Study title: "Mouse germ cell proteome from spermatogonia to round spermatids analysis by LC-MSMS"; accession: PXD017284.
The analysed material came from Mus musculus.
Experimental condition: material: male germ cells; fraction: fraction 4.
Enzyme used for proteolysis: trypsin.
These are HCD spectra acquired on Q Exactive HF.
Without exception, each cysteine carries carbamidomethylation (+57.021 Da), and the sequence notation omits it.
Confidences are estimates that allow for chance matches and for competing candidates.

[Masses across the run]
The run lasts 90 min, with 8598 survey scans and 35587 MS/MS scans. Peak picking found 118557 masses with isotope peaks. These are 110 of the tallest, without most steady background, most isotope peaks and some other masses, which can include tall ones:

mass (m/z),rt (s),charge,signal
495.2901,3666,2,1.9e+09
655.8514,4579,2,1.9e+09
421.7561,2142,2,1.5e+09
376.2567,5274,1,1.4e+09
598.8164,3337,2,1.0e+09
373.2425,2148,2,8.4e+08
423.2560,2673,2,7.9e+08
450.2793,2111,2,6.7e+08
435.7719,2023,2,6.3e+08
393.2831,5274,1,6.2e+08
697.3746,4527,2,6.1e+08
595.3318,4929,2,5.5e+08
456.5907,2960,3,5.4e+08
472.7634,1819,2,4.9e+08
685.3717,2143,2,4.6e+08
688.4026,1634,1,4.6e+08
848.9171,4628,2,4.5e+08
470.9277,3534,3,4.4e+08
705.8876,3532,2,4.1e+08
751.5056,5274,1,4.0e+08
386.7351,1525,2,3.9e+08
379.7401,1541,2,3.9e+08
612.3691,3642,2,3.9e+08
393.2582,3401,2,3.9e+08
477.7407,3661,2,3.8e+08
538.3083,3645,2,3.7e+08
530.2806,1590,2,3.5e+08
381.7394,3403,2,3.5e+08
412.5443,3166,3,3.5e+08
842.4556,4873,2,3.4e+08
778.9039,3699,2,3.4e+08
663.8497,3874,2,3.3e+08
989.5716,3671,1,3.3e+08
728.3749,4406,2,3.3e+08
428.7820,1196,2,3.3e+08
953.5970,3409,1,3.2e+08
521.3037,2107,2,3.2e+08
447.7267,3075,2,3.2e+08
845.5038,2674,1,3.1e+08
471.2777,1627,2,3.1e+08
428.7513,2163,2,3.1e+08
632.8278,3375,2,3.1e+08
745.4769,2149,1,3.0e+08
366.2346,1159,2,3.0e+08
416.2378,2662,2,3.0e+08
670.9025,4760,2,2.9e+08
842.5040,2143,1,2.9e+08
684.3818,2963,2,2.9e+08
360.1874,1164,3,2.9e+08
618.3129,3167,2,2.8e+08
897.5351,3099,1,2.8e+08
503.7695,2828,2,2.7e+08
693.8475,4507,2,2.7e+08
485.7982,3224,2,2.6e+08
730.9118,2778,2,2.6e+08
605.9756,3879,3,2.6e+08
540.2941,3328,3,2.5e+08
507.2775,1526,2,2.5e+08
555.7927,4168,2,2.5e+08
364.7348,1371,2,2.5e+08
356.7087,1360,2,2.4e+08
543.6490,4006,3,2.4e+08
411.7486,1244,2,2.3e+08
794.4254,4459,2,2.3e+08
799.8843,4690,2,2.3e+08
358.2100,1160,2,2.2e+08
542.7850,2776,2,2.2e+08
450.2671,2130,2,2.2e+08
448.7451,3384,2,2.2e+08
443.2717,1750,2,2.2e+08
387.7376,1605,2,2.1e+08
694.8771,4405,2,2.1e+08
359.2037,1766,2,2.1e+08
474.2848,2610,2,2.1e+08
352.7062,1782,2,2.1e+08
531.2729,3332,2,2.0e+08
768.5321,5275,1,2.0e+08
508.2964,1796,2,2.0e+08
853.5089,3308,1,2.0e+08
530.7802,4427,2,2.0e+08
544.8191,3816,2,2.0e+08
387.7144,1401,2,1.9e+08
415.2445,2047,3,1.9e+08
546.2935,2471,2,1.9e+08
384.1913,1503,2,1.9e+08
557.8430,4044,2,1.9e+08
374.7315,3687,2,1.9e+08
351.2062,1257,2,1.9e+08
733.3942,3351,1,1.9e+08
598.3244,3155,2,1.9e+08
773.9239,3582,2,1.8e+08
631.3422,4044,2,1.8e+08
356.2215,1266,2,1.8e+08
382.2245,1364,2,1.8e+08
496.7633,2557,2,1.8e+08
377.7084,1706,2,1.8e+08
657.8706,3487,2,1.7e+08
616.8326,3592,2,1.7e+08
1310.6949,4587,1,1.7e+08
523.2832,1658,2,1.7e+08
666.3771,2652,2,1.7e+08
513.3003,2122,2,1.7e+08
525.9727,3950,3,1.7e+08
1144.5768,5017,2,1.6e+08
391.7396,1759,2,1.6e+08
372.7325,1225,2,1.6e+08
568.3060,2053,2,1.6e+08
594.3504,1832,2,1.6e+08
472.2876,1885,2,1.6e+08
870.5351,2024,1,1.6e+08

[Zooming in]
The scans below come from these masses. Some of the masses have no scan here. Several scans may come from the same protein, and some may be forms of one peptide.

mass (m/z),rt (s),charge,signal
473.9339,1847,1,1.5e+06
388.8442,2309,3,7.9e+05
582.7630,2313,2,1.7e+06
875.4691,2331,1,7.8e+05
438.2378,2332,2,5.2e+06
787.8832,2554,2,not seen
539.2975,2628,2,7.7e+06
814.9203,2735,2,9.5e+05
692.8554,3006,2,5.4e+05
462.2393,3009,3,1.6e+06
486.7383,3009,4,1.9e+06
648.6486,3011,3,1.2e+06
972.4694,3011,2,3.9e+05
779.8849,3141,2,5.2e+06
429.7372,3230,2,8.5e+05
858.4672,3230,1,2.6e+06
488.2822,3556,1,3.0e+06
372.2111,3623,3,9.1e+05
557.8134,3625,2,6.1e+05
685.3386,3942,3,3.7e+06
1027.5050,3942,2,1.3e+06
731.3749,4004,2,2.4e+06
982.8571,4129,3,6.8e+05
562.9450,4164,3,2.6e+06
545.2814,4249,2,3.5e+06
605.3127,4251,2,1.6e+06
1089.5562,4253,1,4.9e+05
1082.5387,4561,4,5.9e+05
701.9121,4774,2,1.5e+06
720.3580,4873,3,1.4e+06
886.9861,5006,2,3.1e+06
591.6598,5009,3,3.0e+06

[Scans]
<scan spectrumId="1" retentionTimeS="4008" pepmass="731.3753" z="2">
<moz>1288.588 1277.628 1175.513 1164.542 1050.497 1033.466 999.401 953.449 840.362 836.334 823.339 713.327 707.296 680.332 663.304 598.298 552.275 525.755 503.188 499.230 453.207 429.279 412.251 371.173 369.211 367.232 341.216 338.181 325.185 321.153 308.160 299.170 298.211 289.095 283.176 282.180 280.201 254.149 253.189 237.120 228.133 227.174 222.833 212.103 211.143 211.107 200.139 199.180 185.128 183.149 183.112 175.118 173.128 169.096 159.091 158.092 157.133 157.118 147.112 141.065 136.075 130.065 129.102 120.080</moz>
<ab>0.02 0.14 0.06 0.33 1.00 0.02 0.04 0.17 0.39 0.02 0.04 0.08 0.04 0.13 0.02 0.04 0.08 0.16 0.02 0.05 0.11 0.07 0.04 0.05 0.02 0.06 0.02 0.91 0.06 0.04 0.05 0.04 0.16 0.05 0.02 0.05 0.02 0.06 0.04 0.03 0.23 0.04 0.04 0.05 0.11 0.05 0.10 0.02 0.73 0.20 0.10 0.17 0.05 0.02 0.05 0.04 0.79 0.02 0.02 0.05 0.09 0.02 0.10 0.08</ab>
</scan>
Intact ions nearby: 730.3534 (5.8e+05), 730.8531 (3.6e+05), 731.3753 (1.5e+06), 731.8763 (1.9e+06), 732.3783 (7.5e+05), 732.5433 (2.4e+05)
Peak annotations:
| m/z | ion |
|---|---|
| 175.12 | y1 +R |
| 338.18 | y2 +Y |
| 453.21 | y3 +D |
| 552.28 | y4 +V |
| 680.33 | y5 +Q |
| 840.36 | y6 +C |
| 953.45 | y7 +L |
| 1050.50 | y8 +P |
| 525.76 | y8²⁺ |
| 1164.54 | y9 +N |
| 1277.63 | y10 +L |
| 185.13 | b2 +AI |
| 298.21 | b3 +L |
| 412.25 | b4 +N |
| 158.09 | y1-NH3 |
| 321.15 | y2-NH3 |
| 663.30 | y5-NH3 |
| 823.34 | y6-NH3 |
| 1033.47 | y8-NH3 |
| 280.20 | b3-H2O |
| 157.13 | a2 |
| 183.15 | internal PL-CO |
| 199.18 | internal IL-CO |
| 200.14 | internal LN-CO |
| 211.14 | internal PL |
| 212.10 | internal NP |
| 227.17 | internal IL |
| 228.13 | internal LN |
| 289.10 | internal CQ |
| 325.19 | internal LNP |
| 341.22 | internal ILN |
| 371.17 | internal PLC |
| 499.23 | internal PLCQ |
| 503.19 | internal CQVD |
| 598.30 | internal PLCQV |
| 713.33 | internal PLCQVD |
| 136.08 | imm Y |
Leading candidate: AILNPLCQVDYR
Match confidence: almost certain
Source protein: Protein transport protein Sec23B (Sec23b, Q9D662)

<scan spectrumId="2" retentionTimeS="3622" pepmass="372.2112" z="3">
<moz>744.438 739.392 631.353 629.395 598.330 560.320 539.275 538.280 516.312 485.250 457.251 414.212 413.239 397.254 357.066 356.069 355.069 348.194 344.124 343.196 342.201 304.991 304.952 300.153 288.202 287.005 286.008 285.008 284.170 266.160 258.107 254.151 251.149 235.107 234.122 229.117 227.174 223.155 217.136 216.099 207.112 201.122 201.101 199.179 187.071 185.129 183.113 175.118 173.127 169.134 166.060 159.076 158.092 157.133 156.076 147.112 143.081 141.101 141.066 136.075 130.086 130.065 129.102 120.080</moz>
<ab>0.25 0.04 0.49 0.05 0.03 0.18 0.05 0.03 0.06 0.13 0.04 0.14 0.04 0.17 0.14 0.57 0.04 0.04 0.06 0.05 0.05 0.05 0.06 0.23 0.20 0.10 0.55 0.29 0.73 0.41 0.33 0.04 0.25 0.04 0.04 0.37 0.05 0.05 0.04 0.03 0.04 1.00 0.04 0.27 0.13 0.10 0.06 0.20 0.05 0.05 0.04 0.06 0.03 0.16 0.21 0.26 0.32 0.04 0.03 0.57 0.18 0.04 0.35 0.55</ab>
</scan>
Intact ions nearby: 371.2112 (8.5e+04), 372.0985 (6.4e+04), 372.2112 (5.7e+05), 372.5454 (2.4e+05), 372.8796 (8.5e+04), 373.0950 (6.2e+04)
Peak annotations:
| m/z | ion |
|---|---|
| 147.11 | y1 +K |
| 284.17 | y2 +H |
| 397.25 | y3 +I |
| 560.32 | y4 +Y |
| 631.35 | y5 +A |
| 744.44 | y6 +L |
| 143.08 | b2 +AA |
| 258.11 | b3 +D |
| 129.10 | y1-H2O |
| 130.09 | y1-NH3 |
| 266.16 | y2-H2O |
| 300.15 | internal ADL |
| 342.20 | internal DLL |
| 413.24 | internal ADLL |
| 414.21 | internal YIH |
| 485.25 | internal AYIH |
| 136.08 | imm Y |
Leading candidate: AADLLAYIHK
Match confidence: almost certain
Source protein: Transient receptor potential cation channel subfamily M member 7 (Trpm7, Q923J1)

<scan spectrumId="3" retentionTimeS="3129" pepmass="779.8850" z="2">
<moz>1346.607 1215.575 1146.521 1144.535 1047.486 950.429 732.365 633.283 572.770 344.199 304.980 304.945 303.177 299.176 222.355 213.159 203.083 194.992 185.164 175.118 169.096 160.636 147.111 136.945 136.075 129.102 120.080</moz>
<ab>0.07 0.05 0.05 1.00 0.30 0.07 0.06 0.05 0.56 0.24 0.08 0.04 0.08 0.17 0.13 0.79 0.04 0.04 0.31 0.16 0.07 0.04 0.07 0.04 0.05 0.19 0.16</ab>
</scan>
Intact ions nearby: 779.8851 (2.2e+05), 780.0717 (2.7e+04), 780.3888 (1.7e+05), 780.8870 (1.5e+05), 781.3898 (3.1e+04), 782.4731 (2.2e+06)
Peak annotations:
| m/z | ion |
|---|---|
| 175.12 | y1 +R |
| 303.18 | y2 +Q |
| 633.28 | y5 +SNE |
| 732.37 | y6 +V |
| 950.43 | y8 +SM |
| 1047.49 | y9 +P |
| 1144.54 | y10 +P |
| 572.77 | y10²⁺ |
| 1215.58 | y11 +A |
| 1346.61 | y12 +M |
| 213.16 | b2 +VL |
| 344.20 | b3 +M |
| 185.16 | a2 |
| 169.10 | internal AP |
| 203.08 | internal MA |
Leading candidate: VLMAPPSMVSNEQR
Match confidence: almost certain
Source protein: Exportin-4 (Xpo4, Q9ESJ0)

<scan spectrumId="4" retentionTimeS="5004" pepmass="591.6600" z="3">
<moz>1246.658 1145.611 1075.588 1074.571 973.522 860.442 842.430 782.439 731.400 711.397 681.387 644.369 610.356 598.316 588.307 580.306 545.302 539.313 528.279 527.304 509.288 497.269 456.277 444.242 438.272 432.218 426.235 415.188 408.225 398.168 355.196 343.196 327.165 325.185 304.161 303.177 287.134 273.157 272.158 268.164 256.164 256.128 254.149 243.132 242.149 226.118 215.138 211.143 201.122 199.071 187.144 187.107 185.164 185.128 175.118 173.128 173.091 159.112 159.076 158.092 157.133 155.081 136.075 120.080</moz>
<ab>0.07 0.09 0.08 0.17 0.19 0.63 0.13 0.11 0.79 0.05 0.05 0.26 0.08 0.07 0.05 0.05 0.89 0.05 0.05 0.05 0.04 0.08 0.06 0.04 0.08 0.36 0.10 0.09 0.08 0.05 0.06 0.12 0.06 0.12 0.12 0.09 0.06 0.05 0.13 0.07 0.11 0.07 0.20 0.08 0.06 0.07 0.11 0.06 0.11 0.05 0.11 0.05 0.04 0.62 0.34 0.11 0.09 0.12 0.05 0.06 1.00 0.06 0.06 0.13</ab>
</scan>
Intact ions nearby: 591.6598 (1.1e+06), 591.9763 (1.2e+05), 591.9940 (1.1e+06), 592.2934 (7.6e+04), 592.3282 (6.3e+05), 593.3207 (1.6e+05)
Peak annotations:
| m/z | ion |
|---|---|
| 175.12 | y1 +R |
| 304.16 | y2 +E |
| 432.22 | y3 +Q |
| 545.30 | y4 +I |
| 273.16 | y4²⁺ |
| 644.37 | y5 +V |
| 731.40 | y6 +S |
| 860.44 | y7 +E |
| 973.52 | y8 +L |
| 1074.57 | y9 +T |
| 1145.61 | y10 +A |
| 1246.66 | y11 +T |
| 185.13 | b2 +AL |
| 256.16 | b3 +A |
| 343.20 | b4 +S |
| 456.28 | b5 +L |
| 158.09 | y1-NH3 |
| 287.13 | y2-NH3 |
| 415.19 | y3-NH3 |
| 528.28 | y4-NH3 |
| 842.43 | y7-H2O |
| 325.19 | b4-H2O |
| 438.27 | b5-H2O |
| 610.36 | b7-H2O |
| 681.39 | b8-H2O |
| 782.44 | b9-H2O |
| 157.13 | a2 |
| 155.08 | internal AT-H2O |
| 159.08 | internal AS |
| 159.11 | internal SV-CO |
| 173.09 | internal AT |
| 173.13 | internal SL-CO |
| 187.11 | internal SV |
| 187.14 | internal TL-CO |
| 201.12 | internal SL |
| 215.14 | internal TL |
| 242.15 | internal IQ |
| 243.13 | internal LE |
| 254.15 | internal LAS-H2O |
| 272.16 | internal LAS |
Leading candidate: ALASLATATLESVIQER
Match confidence: almost certain
Source protein: DNA-directed RNA polymerase III subunit RPC3 (Polr3c, Q9D483)

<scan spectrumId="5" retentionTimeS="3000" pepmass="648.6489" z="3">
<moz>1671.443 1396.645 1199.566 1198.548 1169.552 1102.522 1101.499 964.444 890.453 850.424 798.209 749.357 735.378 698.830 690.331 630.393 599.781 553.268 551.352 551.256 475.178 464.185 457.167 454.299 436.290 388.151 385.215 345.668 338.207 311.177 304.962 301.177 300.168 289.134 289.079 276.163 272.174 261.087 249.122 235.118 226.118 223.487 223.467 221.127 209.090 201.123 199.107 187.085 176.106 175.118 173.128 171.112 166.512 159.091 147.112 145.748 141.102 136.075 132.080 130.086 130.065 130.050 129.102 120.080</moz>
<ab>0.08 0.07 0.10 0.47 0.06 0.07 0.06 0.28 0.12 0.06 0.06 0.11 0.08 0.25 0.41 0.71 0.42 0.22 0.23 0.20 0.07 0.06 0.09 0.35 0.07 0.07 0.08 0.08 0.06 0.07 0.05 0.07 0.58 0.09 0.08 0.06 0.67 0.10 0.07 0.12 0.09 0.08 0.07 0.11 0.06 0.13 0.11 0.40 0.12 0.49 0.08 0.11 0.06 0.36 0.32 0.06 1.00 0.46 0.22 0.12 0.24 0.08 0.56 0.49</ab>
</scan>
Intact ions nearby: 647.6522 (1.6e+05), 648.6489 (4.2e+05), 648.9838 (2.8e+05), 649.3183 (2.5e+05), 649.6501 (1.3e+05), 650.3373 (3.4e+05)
Peak annotations:
| m/z | ion |
|---|---|
| 175.12 | y1 +R |
| 276.16 | y2 +T |
| 735.38 | y6 |
| 964.44 | y8 +ND |
| 1101.50 | y9 +H |
| 551.26 | y9²⁺ |
| 1198.55 | y10 +P |
| 599.78 | y10²⁺ |
| 1396.65 | y12 +PT |
| 698.83 | y12²⁺ |
| 749.36 | y13²⁺ +T |
| 300.17 | b2 +LW |
| 272.17 | a2 |
| 464.19 | internal PHND |
| 120.08 | imm F |
| 159.09 | imm W |
Leading candidate: LWFTPTPHNDKEAMTR
Match confidence: almost certain
Source protein: Nipped-B-like protein (Nipbl, Q6KCD5)

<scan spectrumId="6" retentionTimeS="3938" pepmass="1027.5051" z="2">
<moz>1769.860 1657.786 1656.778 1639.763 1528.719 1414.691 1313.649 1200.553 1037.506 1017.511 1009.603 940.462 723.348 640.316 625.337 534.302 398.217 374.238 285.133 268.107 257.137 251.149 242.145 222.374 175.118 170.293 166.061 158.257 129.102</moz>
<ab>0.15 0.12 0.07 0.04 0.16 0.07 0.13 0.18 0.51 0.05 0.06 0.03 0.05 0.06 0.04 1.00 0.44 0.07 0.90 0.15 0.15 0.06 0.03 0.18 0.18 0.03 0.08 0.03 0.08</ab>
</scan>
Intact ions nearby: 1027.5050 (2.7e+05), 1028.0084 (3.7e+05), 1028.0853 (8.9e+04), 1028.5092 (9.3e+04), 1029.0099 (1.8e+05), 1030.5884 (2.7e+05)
Peak annotations:
| m/z | ion |
|---|---|
| 175.12 | y1 +R |
| 534.30 | y4 +PVY |
| 1037.51 | y8 |
| 1200.55 | y9 +Y |
| 1313.65 | y10 +L |
| 1414.69 | y11 +T |
| 1528.72 | y12 +N |
| 1656.78 | y13 +Q |
| 1769.86 | y14 +L |
| 285.13 | b2 +FH |
| 398.22 | b3 +L |
| 640.32 | b5 +QN |
| 1017.51 | b8 +TLY |
| 1639.76 | y13-NH3 |
| 723.35 | b6-H2O |
| 257.14 | a2 |
| 251.15 | internal HL |
| 1657.79 | y13+i |
Leading candidate: FHLQNTLYPQYDPVYR
Match confidence: almost certain
Source protein: Nipped-B-like protein (Nipbl, Q6KCD5)

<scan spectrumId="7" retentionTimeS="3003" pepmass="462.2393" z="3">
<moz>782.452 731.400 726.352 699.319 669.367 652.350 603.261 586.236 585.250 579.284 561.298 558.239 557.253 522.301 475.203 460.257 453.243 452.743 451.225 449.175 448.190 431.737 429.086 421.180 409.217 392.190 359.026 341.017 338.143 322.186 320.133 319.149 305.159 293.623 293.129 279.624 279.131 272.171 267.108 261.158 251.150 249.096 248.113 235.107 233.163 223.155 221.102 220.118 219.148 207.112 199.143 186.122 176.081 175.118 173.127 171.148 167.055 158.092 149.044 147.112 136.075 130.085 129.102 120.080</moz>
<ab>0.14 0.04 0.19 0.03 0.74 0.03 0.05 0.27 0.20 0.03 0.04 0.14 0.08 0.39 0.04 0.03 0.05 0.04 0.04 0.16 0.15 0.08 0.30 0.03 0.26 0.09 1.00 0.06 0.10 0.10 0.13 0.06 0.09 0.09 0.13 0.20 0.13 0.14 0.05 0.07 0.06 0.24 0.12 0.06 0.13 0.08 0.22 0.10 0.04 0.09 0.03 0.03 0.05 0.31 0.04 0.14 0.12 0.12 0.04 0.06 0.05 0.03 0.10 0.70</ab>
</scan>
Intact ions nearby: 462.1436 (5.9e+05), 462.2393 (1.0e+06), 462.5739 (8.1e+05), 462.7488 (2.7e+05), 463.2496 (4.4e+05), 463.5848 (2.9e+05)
Peak annotations:
| m/z | ion |
|---|---|
| 175.12 | y1 +R |
| 322.19 | y2 +F |
| 409.22 | y3 +S |
| 522.30 | y4 +L |
| 669.37 | y5 +F |
| 782.45 | y6 +I |
| 460.26 | y7²⁺ +H |
| 603.26 | b5 |
| 158.09 | y1-NH3 |
| 305.16 | y2-NH3 |
| 392.19 | y3-NH3 |
| 248.11 | b2-H2O |
| 249.10 | b2-NH3 |
| 319.15 | b3-H2O |
| 320.13 | b3-NH3 |
| 448.19 | b4-H2O |
| 449.18 | b4-NH3 |
| 585.25 | b5-H2O |
| 586.24 | b5-NH3 |
| 293.13 | b5-H2O²⁺ |
| 293.62 | b5-NH3²⁺ |
| 699.32 | b6-NH3 |
| 207.11 | internal SF-CO |
| 223.16 | internal HI-CO |
| 233.16 | internal IF-CO |
| 235.11 | internal SF |
| 251.15 | internal HI |
| 261.16 | internal IF |
| 267.11 | internal EH |
| 338.14 | internal HAE |
| 451.23 | internal AEHI |
| 475.20 | internal HAEH |
| 120.08 | imm F |
Leading candidate: QHAEHIFLSFR
Match confidence: almost certain
Source protein: Exportin-4 (Xpo4, Q9ESJ0)

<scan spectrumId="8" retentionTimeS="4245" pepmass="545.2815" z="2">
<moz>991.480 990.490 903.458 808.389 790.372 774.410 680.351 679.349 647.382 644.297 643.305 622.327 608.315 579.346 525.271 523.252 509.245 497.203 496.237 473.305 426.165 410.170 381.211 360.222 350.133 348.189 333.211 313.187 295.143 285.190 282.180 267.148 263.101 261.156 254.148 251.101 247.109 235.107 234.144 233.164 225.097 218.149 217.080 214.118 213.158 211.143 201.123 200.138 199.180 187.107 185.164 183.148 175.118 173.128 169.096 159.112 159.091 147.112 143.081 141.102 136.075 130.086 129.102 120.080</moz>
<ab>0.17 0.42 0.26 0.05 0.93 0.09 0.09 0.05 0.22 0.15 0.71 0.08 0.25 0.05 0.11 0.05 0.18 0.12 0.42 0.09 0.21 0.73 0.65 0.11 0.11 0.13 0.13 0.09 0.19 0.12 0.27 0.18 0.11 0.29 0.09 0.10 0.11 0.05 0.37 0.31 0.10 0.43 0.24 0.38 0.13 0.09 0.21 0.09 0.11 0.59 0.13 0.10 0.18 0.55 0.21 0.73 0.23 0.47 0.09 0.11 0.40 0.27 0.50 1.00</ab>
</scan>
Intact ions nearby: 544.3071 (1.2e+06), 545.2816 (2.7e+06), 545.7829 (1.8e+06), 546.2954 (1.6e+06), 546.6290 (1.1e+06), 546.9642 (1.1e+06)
Peak annotations:
| m/z | ion |
|---|---|
| 147.11 | y1 +K |
| 218.15 | y2 +A |
| 381.21 | y3 +Y |
| 496.24 | y4 +D |
| 643.31 | y5 +F |
| 790.37 | y6 +F |
| 903.46 | y7 +I |
| 990.49 | y8 +S |
| 187.11 | b2 +VS |
| 129.10 | y1-H2O |
| 130.09 | y1-NH3 |
| 200.14 | y2-H2O |
| 201.12 | y2-NH3 |
| 169.10 | b2-H2O |
| 282.18 | b3-H2O |
| 159.11 | a2 |
| 233.16 | internal IF-CO |
| 235.11 | internal YA |
| 261.16 | internal IF |
| 263.10 | internal FD |
| 267.15 | internal FF-CO |
| 295.14 | internal FF |
| 348.19 | internal SIF |
| 350.13 | internal DYA |
| 410.17 | internal FFD |
| 426.17 | internal FDY |
| 497.20 | internal FDYA |
| 523.25 | internal IFFD |
| 120.08 | imm F |
| 136.08 | imm Y |
Leading candidate: VSIFFDYAK
Match confidence: almost certain
Source protein: V-type proton ATPase subunit H (Atp6v1h, Q8BVE3)

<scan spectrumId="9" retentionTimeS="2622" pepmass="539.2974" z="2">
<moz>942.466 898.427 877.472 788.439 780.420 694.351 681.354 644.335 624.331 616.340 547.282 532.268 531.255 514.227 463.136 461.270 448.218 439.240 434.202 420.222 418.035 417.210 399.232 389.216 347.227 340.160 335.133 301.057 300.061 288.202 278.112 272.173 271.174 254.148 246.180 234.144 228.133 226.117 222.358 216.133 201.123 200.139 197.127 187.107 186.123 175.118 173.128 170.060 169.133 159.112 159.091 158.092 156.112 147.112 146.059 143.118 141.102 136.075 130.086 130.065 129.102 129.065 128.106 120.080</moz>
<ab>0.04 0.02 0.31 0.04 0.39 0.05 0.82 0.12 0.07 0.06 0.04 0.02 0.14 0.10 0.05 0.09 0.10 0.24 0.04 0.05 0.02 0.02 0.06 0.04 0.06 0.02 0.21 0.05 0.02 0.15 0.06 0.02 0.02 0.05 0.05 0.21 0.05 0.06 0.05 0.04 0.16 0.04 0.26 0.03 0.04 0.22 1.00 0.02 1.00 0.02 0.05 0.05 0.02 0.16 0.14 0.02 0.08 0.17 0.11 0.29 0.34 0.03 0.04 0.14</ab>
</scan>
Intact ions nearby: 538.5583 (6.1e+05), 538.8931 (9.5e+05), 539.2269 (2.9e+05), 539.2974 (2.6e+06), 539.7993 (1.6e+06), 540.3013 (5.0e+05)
Peak annotations:
| m/z | ion |
|---|---|
| 147.11 | y1 +K |
| 234.14 | y2 +S |
| 347.23 | y3 +I |
| 461.27 | y4 +N |
| 624.33 | y5 +Y |
| 681.35 | y6 +G |
| 780.42 | y7 +V |
| 877.47 | y8 +P |
| 439.24 | y8²⁺ |
| 201.12 | b2 +SL |
| 129.10 | y1-H2O |
| 130.09 | y1-NH3 |
| 216.13 | y2-H2O |
| 173.13 | a2 |
| 169.13 | internal PV-CO |
| 197.13 | internal PV |
| 200.14 | internal NI-CO |
| 228.13 | internal NI |
| 254.15 | internal PVG |
| 278.11 | internal YN |
| 335.13 | internal GYN |
| 417.21 | internal PVGY |
| 434.20 | internal VGYN |
| 448.22 | internal GYNI |
| 531.26 | internal PVGYN |
| 644.34 | internal PVGYNI |
| 136.08 | imm Y |
Leading candidate: SLPVGYNISK
Match confidence: almost certain
Source protein: DNA-directed RNA polymerase III subunit RPC3 (Polr3c, Q9D483)

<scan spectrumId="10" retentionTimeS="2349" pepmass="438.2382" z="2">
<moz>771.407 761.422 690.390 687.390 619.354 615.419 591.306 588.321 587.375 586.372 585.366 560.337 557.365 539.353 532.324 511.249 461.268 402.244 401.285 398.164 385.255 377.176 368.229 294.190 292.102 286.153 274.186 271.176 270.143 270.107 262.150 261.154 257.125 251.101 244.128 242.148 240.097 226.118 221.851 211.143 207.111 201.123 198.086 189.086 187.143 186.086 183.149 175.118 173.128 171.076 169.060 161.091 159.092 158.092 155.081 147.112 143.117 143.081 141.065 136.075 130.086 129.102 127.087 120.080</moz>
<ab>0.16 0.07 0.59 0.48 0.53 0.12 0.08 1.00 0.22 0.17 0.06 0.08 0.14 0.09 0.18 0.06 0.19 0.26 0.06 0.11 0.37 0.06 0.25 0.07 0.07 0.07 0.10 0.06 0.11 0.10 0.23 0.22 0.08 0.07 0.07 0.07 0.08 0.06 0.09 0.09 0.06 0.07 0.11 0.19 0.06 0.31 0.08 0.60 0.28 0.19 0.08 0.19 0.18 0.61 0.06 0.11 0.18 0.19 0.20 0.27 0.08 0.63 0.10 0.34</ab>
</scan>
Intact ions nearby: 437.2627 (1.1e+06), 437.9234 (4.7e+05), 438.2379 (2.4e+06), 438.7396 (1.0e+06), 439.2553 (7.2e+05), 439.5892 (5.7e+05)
Peak annotations:
| m/z | ion |
|---|---|
| 175.12 | y1 +R |
| 385.26 | y3 +PL |
| 532.32 | y4 +F |
| 619.35 | y5 +S |
| 690.39 | y6 +A |
| 761.42 | y7 +A |
| 186.09 | b2 +NA |
| 257.13 | b3 +A |
| 271.18 | y2-NH3 |
| 368.23 | y3-NH3 |
| 169.06 | b2-NH3 |
| 240.10 | b3-NH3 |
| 158.09 | a2 |
| 120.08 | imm F |
Leading candidate: NAASFPLR
Match confidence: almost certain
Source protein: Nipped-B-like protein (Nipbl, Q6KCD5)

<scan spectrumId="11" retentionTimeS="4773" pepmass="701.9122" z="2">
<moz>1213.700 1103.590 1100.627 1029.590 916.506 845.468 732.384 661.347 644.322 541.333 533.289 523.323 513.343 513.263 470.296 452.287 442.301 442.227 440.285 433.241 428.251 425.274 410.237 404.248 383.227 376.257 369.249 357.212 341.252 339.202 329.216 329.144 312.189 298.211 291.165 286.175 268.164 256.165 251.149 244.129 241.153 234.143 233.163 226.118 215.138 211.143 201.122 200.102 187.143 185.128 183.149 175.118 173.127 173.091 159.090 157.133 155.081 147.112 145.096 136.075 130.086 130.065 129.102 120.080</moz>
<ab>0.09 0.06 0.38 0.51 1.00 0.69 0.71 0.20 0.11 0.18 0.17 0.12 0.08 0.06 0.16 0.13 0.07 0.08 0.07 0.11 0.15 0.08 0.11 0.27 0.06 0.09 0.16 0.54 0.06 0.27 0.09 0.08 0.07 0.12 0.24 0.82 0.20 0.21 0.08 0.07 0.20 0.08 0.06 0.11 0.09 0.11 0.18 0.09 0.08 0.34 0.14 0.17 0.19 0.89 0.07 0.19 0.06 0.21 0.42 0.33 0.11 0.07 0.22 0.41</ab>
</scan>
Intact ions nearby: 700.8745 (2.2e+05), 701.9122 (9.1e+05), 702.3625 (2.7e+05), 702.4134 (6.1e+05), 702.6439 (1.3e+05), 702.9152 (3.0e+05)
Peak annotations: no ion series assigned
Leading candidate: not identified

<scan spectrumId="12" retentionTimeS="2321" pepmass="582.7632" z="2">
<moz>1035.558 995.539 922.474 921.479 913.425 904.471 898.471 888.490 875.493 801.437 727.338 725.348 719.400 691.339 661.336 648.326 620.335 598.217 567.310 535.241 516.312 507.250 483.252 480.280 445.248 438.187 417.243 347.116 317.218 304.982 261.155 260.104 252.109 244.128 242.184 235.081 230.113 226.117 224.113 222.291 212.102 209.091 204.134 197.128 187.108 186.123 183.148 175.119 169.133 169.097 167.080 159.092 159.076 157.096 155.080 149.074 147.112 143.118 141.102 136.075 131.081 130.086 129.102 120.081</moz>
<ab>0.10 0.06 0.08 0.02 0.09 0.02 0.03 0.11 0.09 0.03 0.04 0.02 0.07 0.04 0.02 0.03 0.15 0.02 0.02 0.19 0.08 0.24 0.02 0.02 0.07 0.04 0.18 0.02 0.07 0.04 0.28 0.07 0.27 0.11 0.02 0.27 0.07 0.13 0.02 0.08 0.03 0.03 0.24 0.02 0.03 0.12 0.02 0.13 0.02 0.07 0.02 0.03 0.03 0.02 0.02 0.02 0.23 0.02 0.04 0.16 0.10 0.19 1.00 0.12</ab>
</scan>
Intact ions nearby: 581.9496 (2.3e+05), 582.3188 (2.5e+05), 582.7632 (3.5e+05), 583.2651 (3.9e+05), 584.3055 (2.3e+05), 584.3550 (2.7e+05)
Peak annotations:
| m/z | ion |
|---|---|
| 147.11 | y1 +K |
| 204.13 | y2 +G |
| 317.22 | y3 +L |
| 480.28 | y4 +Y |
| 567.31 | y5 +S |
| 727.34 | y6 +C |
| 913.43 | y7 +W |
| 252.11 | b2 +NH |
| 438.19 | b3 +W |
| 598.22 | b4 +C |
| 129.10 | y1-H2O |
| 130.09 | y1-NH3 |
| 186.12 | y2-H2O |
| 187.11 | y2-NH3 |
| 235.08 | b2-NH3 |
| 224.11 | a2 |
| 136.08 | imm Y |
| 159.09 | imm W |
Leading candidate: NHWCSYLGK
Match confidence: almost certain
Source protein: Ubiquitin carboxyl-terminal hydrolase 28 (Usp28, Q5I043)

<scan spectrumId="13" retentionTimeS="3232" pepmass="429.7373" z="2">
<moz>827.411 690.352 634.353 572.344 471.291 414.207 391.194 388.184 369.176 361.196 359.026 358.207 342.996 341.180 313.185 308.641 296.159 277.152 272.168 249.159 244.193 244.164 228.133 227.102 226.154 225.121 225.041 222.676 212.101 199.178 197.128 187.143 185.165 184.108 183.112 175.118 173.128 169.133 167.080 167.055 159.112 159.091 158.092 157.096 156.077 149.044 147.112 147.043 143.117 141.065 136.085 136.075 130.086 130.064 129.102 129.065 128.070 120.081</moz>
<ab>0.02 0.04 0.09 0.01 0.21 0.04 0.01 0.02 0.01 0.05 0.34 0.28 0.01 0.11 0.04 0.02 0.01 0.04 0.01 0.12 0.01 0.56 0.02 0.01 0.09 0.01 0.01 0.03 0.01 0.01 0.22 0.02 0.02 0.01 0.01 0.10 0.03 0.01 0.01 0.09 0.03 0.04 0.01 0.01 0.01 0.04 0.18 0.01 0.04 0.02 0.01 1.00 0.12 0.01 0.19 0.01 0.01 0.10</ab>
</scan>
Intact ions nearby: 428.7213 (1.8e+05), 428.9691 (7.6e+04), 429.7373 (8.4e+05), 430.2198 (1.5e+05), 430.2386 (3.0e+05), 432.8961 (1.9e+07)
Peak annotations:
| m/z | ion |
|---|---|
| 147.11 | y1 +K |
| 244.16 | y2 +P |
| 358.21 | y3 +N |
| 471.29 | y4 +L |
| 634.35 | y5 +Y |
| 225.12 | b2 +[Gln->pyro-Glu]-QL |
| 388.18 | b3 +Y |
| 129.10 | y1-H2O |
| 130.09 | y1-NH3 |
| 226.15 | y2-H2O |
| 341.18 | y3-NH3 |
| 197.13 | a2 |
| 184.11 | internal NP-CO |
| 212.10 | internal NP |
| 228.13 | internal LN |
| 249.16 | internal LY-CO |
| 277.15 | internal LY |
| 391.19 | internal YLN |
| 136.08 | imm Y |
Leading candidate: [Gln->pyro-Glu]-QLYLNPK
Match confidence: almost certain
Source protein: Condensin complex subunit 1 (Ncapd2, Q8K2Z4)

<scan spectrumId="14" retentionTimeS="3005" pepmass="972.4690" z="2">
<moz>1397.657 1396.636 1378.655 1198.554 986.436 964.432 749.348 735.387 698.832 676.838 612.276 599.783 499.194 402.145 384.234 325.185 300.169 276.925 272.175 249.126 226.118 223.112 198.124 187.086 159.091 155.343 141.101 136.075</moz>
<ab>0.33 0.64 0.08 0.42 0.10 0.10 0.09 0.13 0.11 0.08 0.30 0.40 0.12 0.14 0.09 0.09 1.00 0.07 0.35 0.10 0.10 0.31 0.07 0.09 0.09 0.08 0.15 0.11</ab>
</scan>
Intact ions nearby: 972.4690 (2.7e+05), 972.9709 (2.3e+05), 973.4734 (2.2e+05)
Same neutral mass as scan 5, in a different charge state and at about the same time. Recurring here: scan 5's b2, y6, y8, y10, y10²⁺, y12, y12²⁺ and y13²⁺.
Peak annotations:
| m/z | ion |
|---|---|
| 735.39 | y6 |
| 964.43 | y8 +ND |
| 1198.55 | y10 +PH |
| 599.78 | y10²⁺ |
| 1396.64 | y12 +PT |
| 698.83 | y12²⁺ |
| 749.35 | y13²⁺ +T |
| 300.17 | b2 +LW |
| 1378.66 | y12-H2O |
| 272.18 | a2 |
| 159.09 | imm W |
Leading candidate: LWFTPTPHNDKEAMTR
Match confidence: highly likely
Source protein: Nipped-B-like protein (Nipbl, Q6KCD5)

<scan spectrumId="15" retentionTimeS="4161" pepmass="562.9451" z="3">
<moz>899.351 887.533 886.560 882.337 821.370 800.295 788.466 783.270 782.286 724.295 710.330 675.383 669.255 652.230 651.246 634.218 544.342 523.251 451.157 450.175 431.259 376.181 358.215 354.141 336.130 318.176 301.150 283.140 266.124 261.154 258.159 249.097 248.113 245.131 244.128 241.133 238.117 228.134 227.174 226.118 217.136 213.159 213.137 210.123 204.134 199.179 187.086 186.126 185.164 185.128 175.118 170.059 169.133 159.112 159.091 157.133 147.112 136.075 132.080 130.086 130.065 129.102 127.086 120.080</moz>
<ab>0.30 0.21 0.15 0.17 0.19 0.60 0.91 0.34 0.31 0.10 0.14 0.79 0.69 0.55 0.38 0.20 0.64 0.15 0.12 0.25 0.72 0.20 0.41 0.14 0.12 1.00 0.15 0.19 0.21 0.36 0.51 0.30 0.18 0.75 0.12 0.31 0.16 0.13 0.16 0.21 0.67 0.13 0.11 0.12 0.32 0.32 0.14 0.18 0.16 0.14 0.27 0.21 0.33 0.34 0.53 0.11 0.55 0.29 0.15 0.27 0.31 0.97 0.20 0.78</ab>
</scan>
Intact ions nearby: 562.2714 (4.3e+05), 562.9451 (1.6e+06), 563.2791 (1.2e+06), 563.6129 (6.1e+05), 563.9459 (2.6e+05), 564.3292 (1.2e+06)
Peak annotations:
| m/z | ion |
|---|---|
| 147.11 | y1 +K |
| 261.15 | y2 +N |
| 318.18 | y3 +G |
| 431.26 | y4 +I |
| 544.34 | y5 +L |
| 675.38 | y6 +M |
| 788.47 | y7 +I |
| 887.53 | y8 +V |
| 266.12 | b2 +QH |
| 669.26 | b6 |
| 800.30 | b7 +M |
| 129.10 | y1-H2O |
| 130.09 | y1-NH3 |
| 244.13 | y2-NH3 |
| 301.15 | y3-NH3 |
| 248.11 | b2-H2O |
| 249.10 | b2-NH3 |
| 336.13 | b3-NH3 |
| 450.18 | b4-H2O |
| 451.16 | b4-NH3 |
| 651.25 | b6-H2O |
| 652.23 | b6-NH3 |
| 782.29 | b7-H2O |
| 783.27 | b7-NH3 |
| 882.34 | b8-NH3 |
| 185.16 | internal VI-CO |
| 199.18 | internal LI-CO |
| 213.16 | internal VI |
| 217.14 | internal IM-CO |
| 227.17 | internal LI |
| 245.13 | internal IM |
| 358.22 | internal IML |
Leading candidate: QHSN[Deamidated]SNMVIMLIGNK
Match confidence: about even
Not ruled out: QHSNSN[Deamidated]MVIMLIGNK [less likely]
The doubt is over which residue is modified.
Source protein: Ras-related protein Rab-2A (Rab2a, P53994)

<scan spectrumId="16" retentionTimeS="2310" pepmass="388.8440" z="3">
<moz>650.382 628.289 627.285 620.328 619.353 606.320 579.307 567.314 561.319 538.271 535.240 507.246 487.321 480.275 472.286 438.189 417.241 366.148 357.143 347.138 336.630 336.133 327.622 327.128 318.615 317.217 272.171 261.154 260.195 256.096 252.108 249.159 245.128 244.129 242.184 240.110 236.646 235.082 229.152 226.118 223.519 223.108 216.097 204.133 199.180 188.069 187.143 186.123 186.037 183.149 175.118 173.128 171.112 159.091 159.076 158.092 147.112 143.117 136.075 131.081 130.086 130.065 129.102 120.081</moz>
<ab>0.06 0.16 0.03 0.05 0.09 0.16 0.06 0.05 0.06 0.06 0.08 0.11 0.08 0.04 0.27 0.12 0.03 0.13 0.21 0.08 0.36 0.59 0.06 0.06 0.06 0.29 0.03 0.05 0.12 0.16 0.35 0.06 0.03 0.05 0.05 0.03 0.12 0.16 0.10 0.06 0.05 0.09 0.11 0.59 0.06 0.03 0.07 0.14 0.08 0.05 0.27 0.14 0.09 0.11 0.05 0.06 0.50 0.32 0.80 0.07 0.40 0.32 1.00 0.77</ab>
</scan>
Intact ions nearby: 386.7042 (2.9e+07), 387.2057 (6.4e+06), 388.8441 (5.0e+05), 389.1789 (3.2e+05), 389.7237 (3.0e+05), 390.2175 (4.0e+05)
Same neutral mass as scan 12, in a different charge state and at about the same time. Recurring here: scan 12's b2, b3, y1, y2, y3, y4 and y5.
Peak annotations:
| m/z | ion |
|---|---|
| 147.11 | y1 +K |
| 204.13 | y2 +G |
| 317.22 | y3 +L |
| 480.28 | y4 +Y |
| 567.31 | y5 +S |
| 252.11 | b2 +NH |
| 438.19 | b3 +W |
| 129.10 | y1-H2O |
| 130.09 | y1-NH3 |
| 186.12 | y2-H2O |
| 235.08 | b2-NH3 |
| 136.08 | imm Y |
| 159.09 | imm W |
Leading candidate: NHWCSYLGK
Match confidence: almost certain
Source protein: Ubiquitin carboxyl-terminal hydrolase 28 (Usp28, Q5I043)

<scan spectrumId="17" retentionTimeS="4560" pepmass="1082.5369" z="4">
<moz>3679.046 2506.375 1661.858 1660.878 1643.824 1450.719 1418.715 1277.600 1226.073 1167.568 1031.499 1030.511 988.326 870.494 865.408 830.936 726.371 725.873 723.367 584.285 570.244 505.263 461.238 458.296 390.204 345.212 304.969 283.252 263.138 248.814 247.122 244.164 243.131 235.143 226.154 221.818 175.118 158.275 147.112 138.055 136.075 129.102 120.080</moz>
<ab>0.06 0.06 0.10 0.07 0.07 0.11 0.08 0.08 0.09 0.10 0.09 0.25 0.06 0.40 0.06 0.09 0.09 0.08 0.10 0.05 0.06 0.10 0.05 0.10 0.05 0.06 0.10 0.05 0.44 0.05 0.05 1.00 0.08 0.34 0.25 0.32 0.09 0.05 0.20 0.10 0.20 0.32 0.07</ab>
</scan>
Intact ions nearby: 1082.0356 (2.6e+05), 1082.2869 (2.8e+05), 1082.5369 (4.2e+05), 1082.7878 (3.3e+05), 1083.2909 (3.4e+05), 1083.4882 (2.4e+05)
Peak annotations:
| m/z | ion |
|---|---|
| 147.11 | y1 +K |
| 244.16 | y2 +P |
| 345.21 | y3 +T |
| 458.30 | y4 +L |
| 870.49 | y8 |
| 1030.51 | y9 +C |
| 1167.57 | y10 +H |
| 584.29 | y10²⁺ |
| 1450.72 | y13 +PSV |
| 725.87 | y13²⁺ |
| 1660.88 | y15 +PL |
| 830.94 | y15²⁺ |
| 263.14 | b2 +YV |
| 505.26 | b4 +IE |
| 723.37 | b6 +FA |
| 1226.07 | b23²⁺ |
| 129.10 | y1-H2O |
| 226.15 | y2-H2O |
| 235.14 | a2 |
| 243.13 | internal IE |
| 390.20 | internal IEF |
| 461.24 | internal IEFA |
| 120.08 | imm F |
| 136.08 | imm Y |
| 726.37 | y13²⁺+i |
Leading candidate: YVIEFASTKPASESCLSGSAEHVTLPLPSVHCPISDLTPK at M+2
Match confidence: highly likely
Source protein: Ubiquitin carboxyl-terminal hydrolase 28 (Usp28, Q5I043)

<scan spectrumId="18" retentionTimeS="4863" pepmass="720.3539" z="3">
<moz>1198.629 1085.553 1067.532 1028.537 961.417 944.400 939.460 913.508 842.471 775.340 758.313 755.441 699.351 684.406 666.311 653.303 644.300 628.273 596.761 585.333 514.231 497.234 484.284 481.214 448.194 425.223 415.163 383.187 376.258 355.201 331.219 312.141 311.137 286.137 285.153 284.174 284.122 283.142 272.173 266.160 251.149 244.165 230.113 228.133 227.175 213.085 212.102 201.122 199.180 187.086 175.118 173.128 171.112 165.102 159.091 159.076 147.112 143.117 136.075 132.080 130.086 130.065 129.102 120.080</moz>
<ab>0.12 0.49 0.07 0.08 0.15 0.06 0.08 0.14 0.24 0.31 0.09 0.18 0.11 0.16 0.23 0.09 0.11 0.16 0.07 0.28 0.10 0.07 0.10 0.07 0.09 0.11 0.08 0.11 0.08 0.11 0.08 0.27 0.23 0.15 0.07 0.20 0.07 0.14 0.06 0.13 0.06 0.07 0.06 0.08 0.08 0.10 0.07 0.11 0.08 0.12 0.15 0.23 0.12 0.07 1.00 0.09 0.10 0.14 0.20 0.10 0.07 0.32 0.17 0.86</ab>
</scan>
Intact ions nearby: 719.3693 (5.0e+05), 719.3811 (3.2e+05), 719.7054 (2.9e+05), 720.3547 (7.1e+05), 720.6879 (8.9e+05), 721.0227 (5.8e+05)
Peak annotations:
| m/z | ion |
|---|---|
| 147.11 | y1 +K |
| 284.17 | y2 +H |
| 484.28 | y4 +SL |
| 585.33 | y5 +T |
| 684.41 | y6 +V |
| 755.44 | y7 +A |
| 842.47 | y8 +S |
| 913.51 | y9 +A |
| 1028.54 | y10 +D |
| 1085.55 | y11 +G |
| 1198.63 | y12 +L |
| 415.16 | b4 |
| 514.23 | b5 +V |
| 628.27 | b6 +N |
| 775.34 | b7 +F |
| 961.42 | b8 +W |
| 129.10 | y1-H2O |
| 130.09 | y1-NH3 |
| 266.16 | y2-H2O |
| 1067.53 | y11-H2O |
| 758.31 | b7-NH3 |
| 944.40 | b8-NH3 |
| 143.12 | internal AV-CO |
| 159.08 | internal AS |
| 171.11 | internal AV |
| 173.13 | internal VT-CO |
| 201.12 | internal VT |
| 212.10 | internal ASA-H2O |
| 213.09 | internal PD |
| 230.11 | internal ASA |
| 251.15 | internal LH |
| 284.12 | internal PDA |
| 285.15 | internal AVN |
| 286.14 | internal DAV |
| 448.19 | internal NFW |
| 497.23 | internal PDAVN |
| 644.30 | internal PDAVNF |
| 120.08 | imm F |
| 159.09 | imm W |
Leading candidate: MPDAVNFWLGDASAVTSLHK
Match confidence: almost certain
Source protein: Bifunctional peptidase and (3S)-lysyl hydroxylase Jmjd7 (Jmjd7, P0C872)

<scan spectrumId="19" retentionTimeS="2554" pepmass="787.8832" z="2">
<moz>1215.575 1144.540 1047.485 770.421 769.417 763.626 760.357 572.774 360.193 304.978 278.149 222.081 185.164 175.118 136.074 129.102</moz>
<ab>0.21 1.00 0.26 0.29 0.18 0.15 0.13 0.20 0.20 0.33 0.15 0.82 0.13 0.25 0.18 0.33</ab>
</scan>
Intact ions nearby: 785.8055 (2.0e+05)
Compared with scan 3, this peptide measures about 16.00 Da heavier. Recurring here: that scan's y1, y9, y10, y10²⁺ and y11. Shifted by that mass: that scan's b3 to 360.19.
Peak annotations:
| m/z | ion |
|---|---|
| 175.12 | y1 +R |
| 1047.49 | y9 |
| 1144.54 | y10 +P |
| 572.77 | y10²⁺ |
| 1215.58 | y11 +A |
| 360.19 | b3 +VLM[Oxidation] |
| 185.16 | a2 |
Leading candidate: VLM[Oxidation]APPSMVSNEQR
Match confidence: highly likely
Source protein: Exportin-4 (Xpo4, Q9ESJ0)

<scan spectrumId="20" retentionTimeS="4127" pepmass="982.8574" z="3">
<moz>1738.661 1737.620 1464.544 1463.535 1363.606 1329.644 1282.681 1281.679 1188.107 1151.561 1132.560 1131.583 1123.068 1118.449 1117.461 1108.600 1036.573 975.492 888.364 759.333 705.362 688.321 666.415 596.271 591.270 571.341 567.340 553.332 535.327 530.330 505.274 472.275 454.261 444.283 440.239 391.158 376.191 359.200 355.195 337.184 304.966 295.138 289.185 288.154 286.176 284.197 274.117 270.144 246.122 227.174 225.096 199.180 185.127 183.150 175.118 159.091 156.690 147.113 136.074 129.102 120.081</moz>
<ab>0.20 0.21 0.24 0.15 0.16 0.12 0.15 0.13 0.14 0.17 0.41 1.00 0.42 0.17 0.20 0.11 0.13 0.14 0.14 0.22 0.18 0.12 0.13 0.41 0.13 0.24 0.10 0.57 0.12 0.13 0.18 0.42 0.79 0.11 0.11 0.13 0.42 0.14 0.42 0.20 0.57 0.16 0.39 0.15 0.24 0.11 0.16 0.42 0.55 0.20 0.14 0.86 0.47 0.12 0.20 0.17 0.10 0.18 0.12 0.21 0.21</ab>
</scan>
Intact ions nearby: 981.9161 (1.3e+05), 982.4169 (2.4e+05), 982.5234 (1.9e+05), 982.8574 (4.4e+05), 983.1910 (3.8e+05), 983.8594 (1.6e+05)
Peak annotations:
| m/z | ion |
|---|---|
| 147.11 | y1 +K |
| 289.19 | y3 +AA |
| 530.33 | y5 +QI |
| 1036.57 | y9 |
| 1281.68 | y12 +SSA |
| 975.49 | y20²⁺ |
| 1131.58 | y23²⁺ +PSQ |
| 1188.11 | y24²⁺ +L |
| 185.13 | b2 +AL |
| 286.18 | b3 +T |
| 472.28 | b5 +SV |
| 571.34 | b6 +V |
| 129.10 | y1-H2O |
| 1123.07 | y23-NH3²⁺ |
| 355.20 | b4-H2O |
| 454.26 | b5-H2O |
| 553.33 | b6-H2O |
| 666.42 | b7-H2O |
| 270.14 | internal TSV-H2O |
| 288.15 | internal TSV |
| 1282.68 | y12+i |
Leading candidate: ALTSVVLPSQGPGGASELSSAHQLQQIAAK at M+1
Match confidence: highly likely
Source protein: Mastermind-like protein 1 (Maml1, Q6T264)

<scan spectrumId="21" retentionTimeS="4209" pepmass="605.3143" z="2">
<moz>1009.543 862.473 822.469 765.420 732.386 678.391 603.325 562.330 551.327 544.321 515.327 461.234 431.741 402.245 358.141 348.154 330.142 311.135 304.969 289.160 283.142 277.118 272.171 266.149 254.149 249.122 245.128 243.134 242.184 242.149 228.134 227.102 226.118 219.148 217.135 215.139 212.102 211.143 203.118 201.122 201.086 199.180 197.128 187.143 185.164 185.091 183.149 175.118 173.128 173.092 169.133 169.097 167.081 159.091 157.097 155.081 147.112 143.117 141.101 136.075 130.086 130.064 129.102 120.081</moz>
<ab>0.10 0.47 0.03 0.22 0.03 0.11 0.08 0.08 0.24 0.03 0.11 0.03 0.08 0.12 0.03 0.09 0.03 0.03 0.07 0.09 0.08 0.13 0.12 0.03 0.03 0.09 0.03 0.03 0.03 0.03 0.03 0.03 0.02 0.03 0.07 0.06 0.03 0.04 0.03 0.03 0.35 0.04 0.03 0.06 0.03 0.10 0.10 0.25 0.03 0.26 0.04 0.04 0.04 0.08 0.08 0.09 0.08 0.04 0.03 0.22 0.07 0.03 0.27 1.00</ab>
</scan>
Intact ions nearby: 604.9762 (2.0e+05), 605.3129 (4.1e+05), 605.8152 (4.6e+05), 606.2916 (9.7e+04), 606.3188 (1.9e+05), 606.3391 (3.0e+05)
Peak annotations:
| m/z | ion |
|---|---|
| 175.12 | y1 +R |
| 289.16 | y3 +GG |
| 402.25 | y4 +L |
| 515.33 | y5 +L |
| 678.39 | y6 +Y |
| 765.42 | y7 +S |
| 862.47 | y8 +P |
| 431.74 | y8²⁺ |
| 1009.54 | y9 +F |
| 201.09 | b2 +AE |
| 348.15 | b3 +F |
| 330.14 | b3-H2O |
| 173.09 | a2 |
| 157.10 | internal PS-CO |
| 167.08 | internal PS-H2O |
| 185.09 | internal PS |
| 217.14 | internal FP-CO |
| 228.13 | internal LGG |
| 245.13 | internal FP |
| 249.12 | internal EF-CO |
| 277.12 | internal EF |
| 120.08 | imm F |
| 136.08 | imm Y |
Leading candidate: AEFPSYLLGGR
Match confidence: almost certain
Source protein: Nipped-B-like protein (Nipbl, Q6KCD5)

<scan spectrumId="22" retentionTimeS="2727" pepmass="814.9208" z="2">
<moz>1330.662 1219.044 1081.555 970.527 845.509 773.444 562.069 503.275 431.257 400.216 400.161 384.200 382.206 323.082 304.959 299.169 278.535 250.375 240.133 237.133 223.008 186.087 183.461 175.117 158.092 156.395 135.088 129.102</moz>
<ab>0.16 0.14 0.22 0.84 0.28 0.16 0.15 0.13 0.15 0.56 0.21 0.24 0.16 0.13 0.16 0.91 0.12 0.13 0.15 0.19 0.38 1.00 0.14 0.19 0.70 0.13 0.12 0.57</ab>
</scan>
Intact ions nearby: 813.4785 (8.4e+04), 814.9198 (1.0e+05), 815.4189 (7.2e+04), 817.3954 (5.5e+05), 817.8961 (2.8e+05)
Peak annotations:
| m/z | ion |
|---|---|
| 431.26 | y4 |
| 970.53 | y9 |
| 1330.66 | y12 +TMQ |
| 186.09 | b2 +NA |
| 299.17 | b3 +I |
| 400.22 | b4 +T |
| 129.10 | y1-H2O |
| 1081.56 | y10-NH3 |
| 382.21 | b4-H2O |
| 158.09 | a2 |
Leading candidate: NAITMQPQSVQGLNK
Match confidence: highly likely
Source protein: Transcriptional activator GLI3 (Gli3, Q61602)

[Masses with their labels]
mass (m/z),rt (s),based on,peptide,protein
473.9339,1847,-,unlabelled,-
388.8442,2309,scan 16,NHWCSYLGK,Usp28
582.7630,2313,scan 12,NHWCSYLGK,Usp28
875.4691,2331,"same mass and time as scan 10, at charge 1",NAASFPLR,Nipbl
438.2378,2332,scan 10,NAASFPLR,Nipbl
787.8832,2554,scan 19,VLM[Oxidation]APPSMVSNEQR,Xpo4
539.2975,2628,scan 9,SLPVGYNISK,Polr3c
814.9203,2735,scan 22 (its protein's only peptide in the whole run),NAITMQPQSVQGLNK,Gli3 (rests on one peptide)
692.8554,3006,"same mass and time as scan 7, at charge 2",QHAEHIFLSFR,Xpo4
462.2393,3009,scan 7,QHAEHIFLSFR,Xpo4
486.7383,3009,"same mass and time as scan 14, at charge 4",LWFTPTPHNDKEAMTR,Nipbl
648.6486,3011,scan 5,LWFTPTPHNDKEAMTR,Nipbl
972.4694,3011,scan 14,LWFTPTPHNDKEAMTR,Nipbl
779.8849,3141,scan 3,VLMAPPSMVSNEQR,Xpo4
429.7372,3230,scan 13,[Gln->pyro-Glu]-QLYLNPK,Ncapd2
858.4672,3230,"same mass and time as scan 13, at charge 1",[Gln->pyro-Glu]-QLYLNPK,Ncapd2
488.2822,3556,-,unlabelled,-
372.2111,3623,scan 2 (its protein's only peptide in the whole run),AADLLAYIHK,Trpm7 (rests on one peptide)
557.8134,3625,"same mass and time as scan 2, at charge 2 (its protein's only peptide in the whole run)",AADLLAYIHK,Trpm7 (rests on one peptide)
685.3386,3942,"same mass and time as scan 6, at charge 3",FHLQNTLYPQYDPVYR,Nipbl
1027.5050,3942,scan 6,FHLQNTLYPQYDPVYR,Nipbl
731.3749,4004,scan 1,AILNPLCQVDYR,Sec23b
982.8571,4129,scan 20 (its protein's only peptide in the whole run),ALTSVVLPSQGPGGASELSSAHQLQQIAAK at M+1,Maml1 (rests on one peptide)
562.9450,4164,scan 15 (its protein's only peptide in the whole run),QHSN[Deamidated]SNMVIMLIGNK (site uncertain),Rab2a (rests on one peptide)
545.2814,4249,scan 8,VSIFFDYAK,Atp6v1h
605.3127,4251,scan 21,AEFPSYLLGGR,Nipbl
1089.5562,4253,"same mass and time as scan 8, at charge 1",VSIFFDYAK,Atp6v1h
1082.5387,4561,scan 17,YVIEFASTKPASESCLSGSAEHVTLPLPSVHCPISDLTPK at M+2,Usp28
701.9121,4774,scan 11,unlabelled,-
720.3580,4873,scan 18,MPDAVNFWLGDASAVTSLHK,Jmjd7
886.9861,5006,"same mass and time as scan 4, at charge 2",ALASLATATLESVIQER,Polr3c
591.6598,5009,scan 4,ALASLATATLESVIQER,Polr3c

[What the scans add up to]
- Scans 3, 7 and 19: 2 peptides of Exportin-4 (Xpo4, Q9ESJ0). These scans cover residues 21-45 of its 1151 residues.
- Scans 4 and 9: 2 peptides of DNA-directed RNA polymerase III subunit RPC3 (Polr3c, Q9D483). These scans cover residues 295-304 and 340-356 of its 533 residues.
- Scans 5, 6, 10, 14 and 21: 4 peptides of Nipped-B-like protein (Nipbl, Q6KCD5). These scans cover residues 266-273, 933-943, 1336-1351 and 1907-1922 of its 2798 residues.
- Scans 12, 16 and 17: 2 peptides of Ubiquitin carboxyl-terminal hydrolase 28 (Usp28, Q5I043). These scans cover residues 448-487 and 982-990 of its 1051 residues.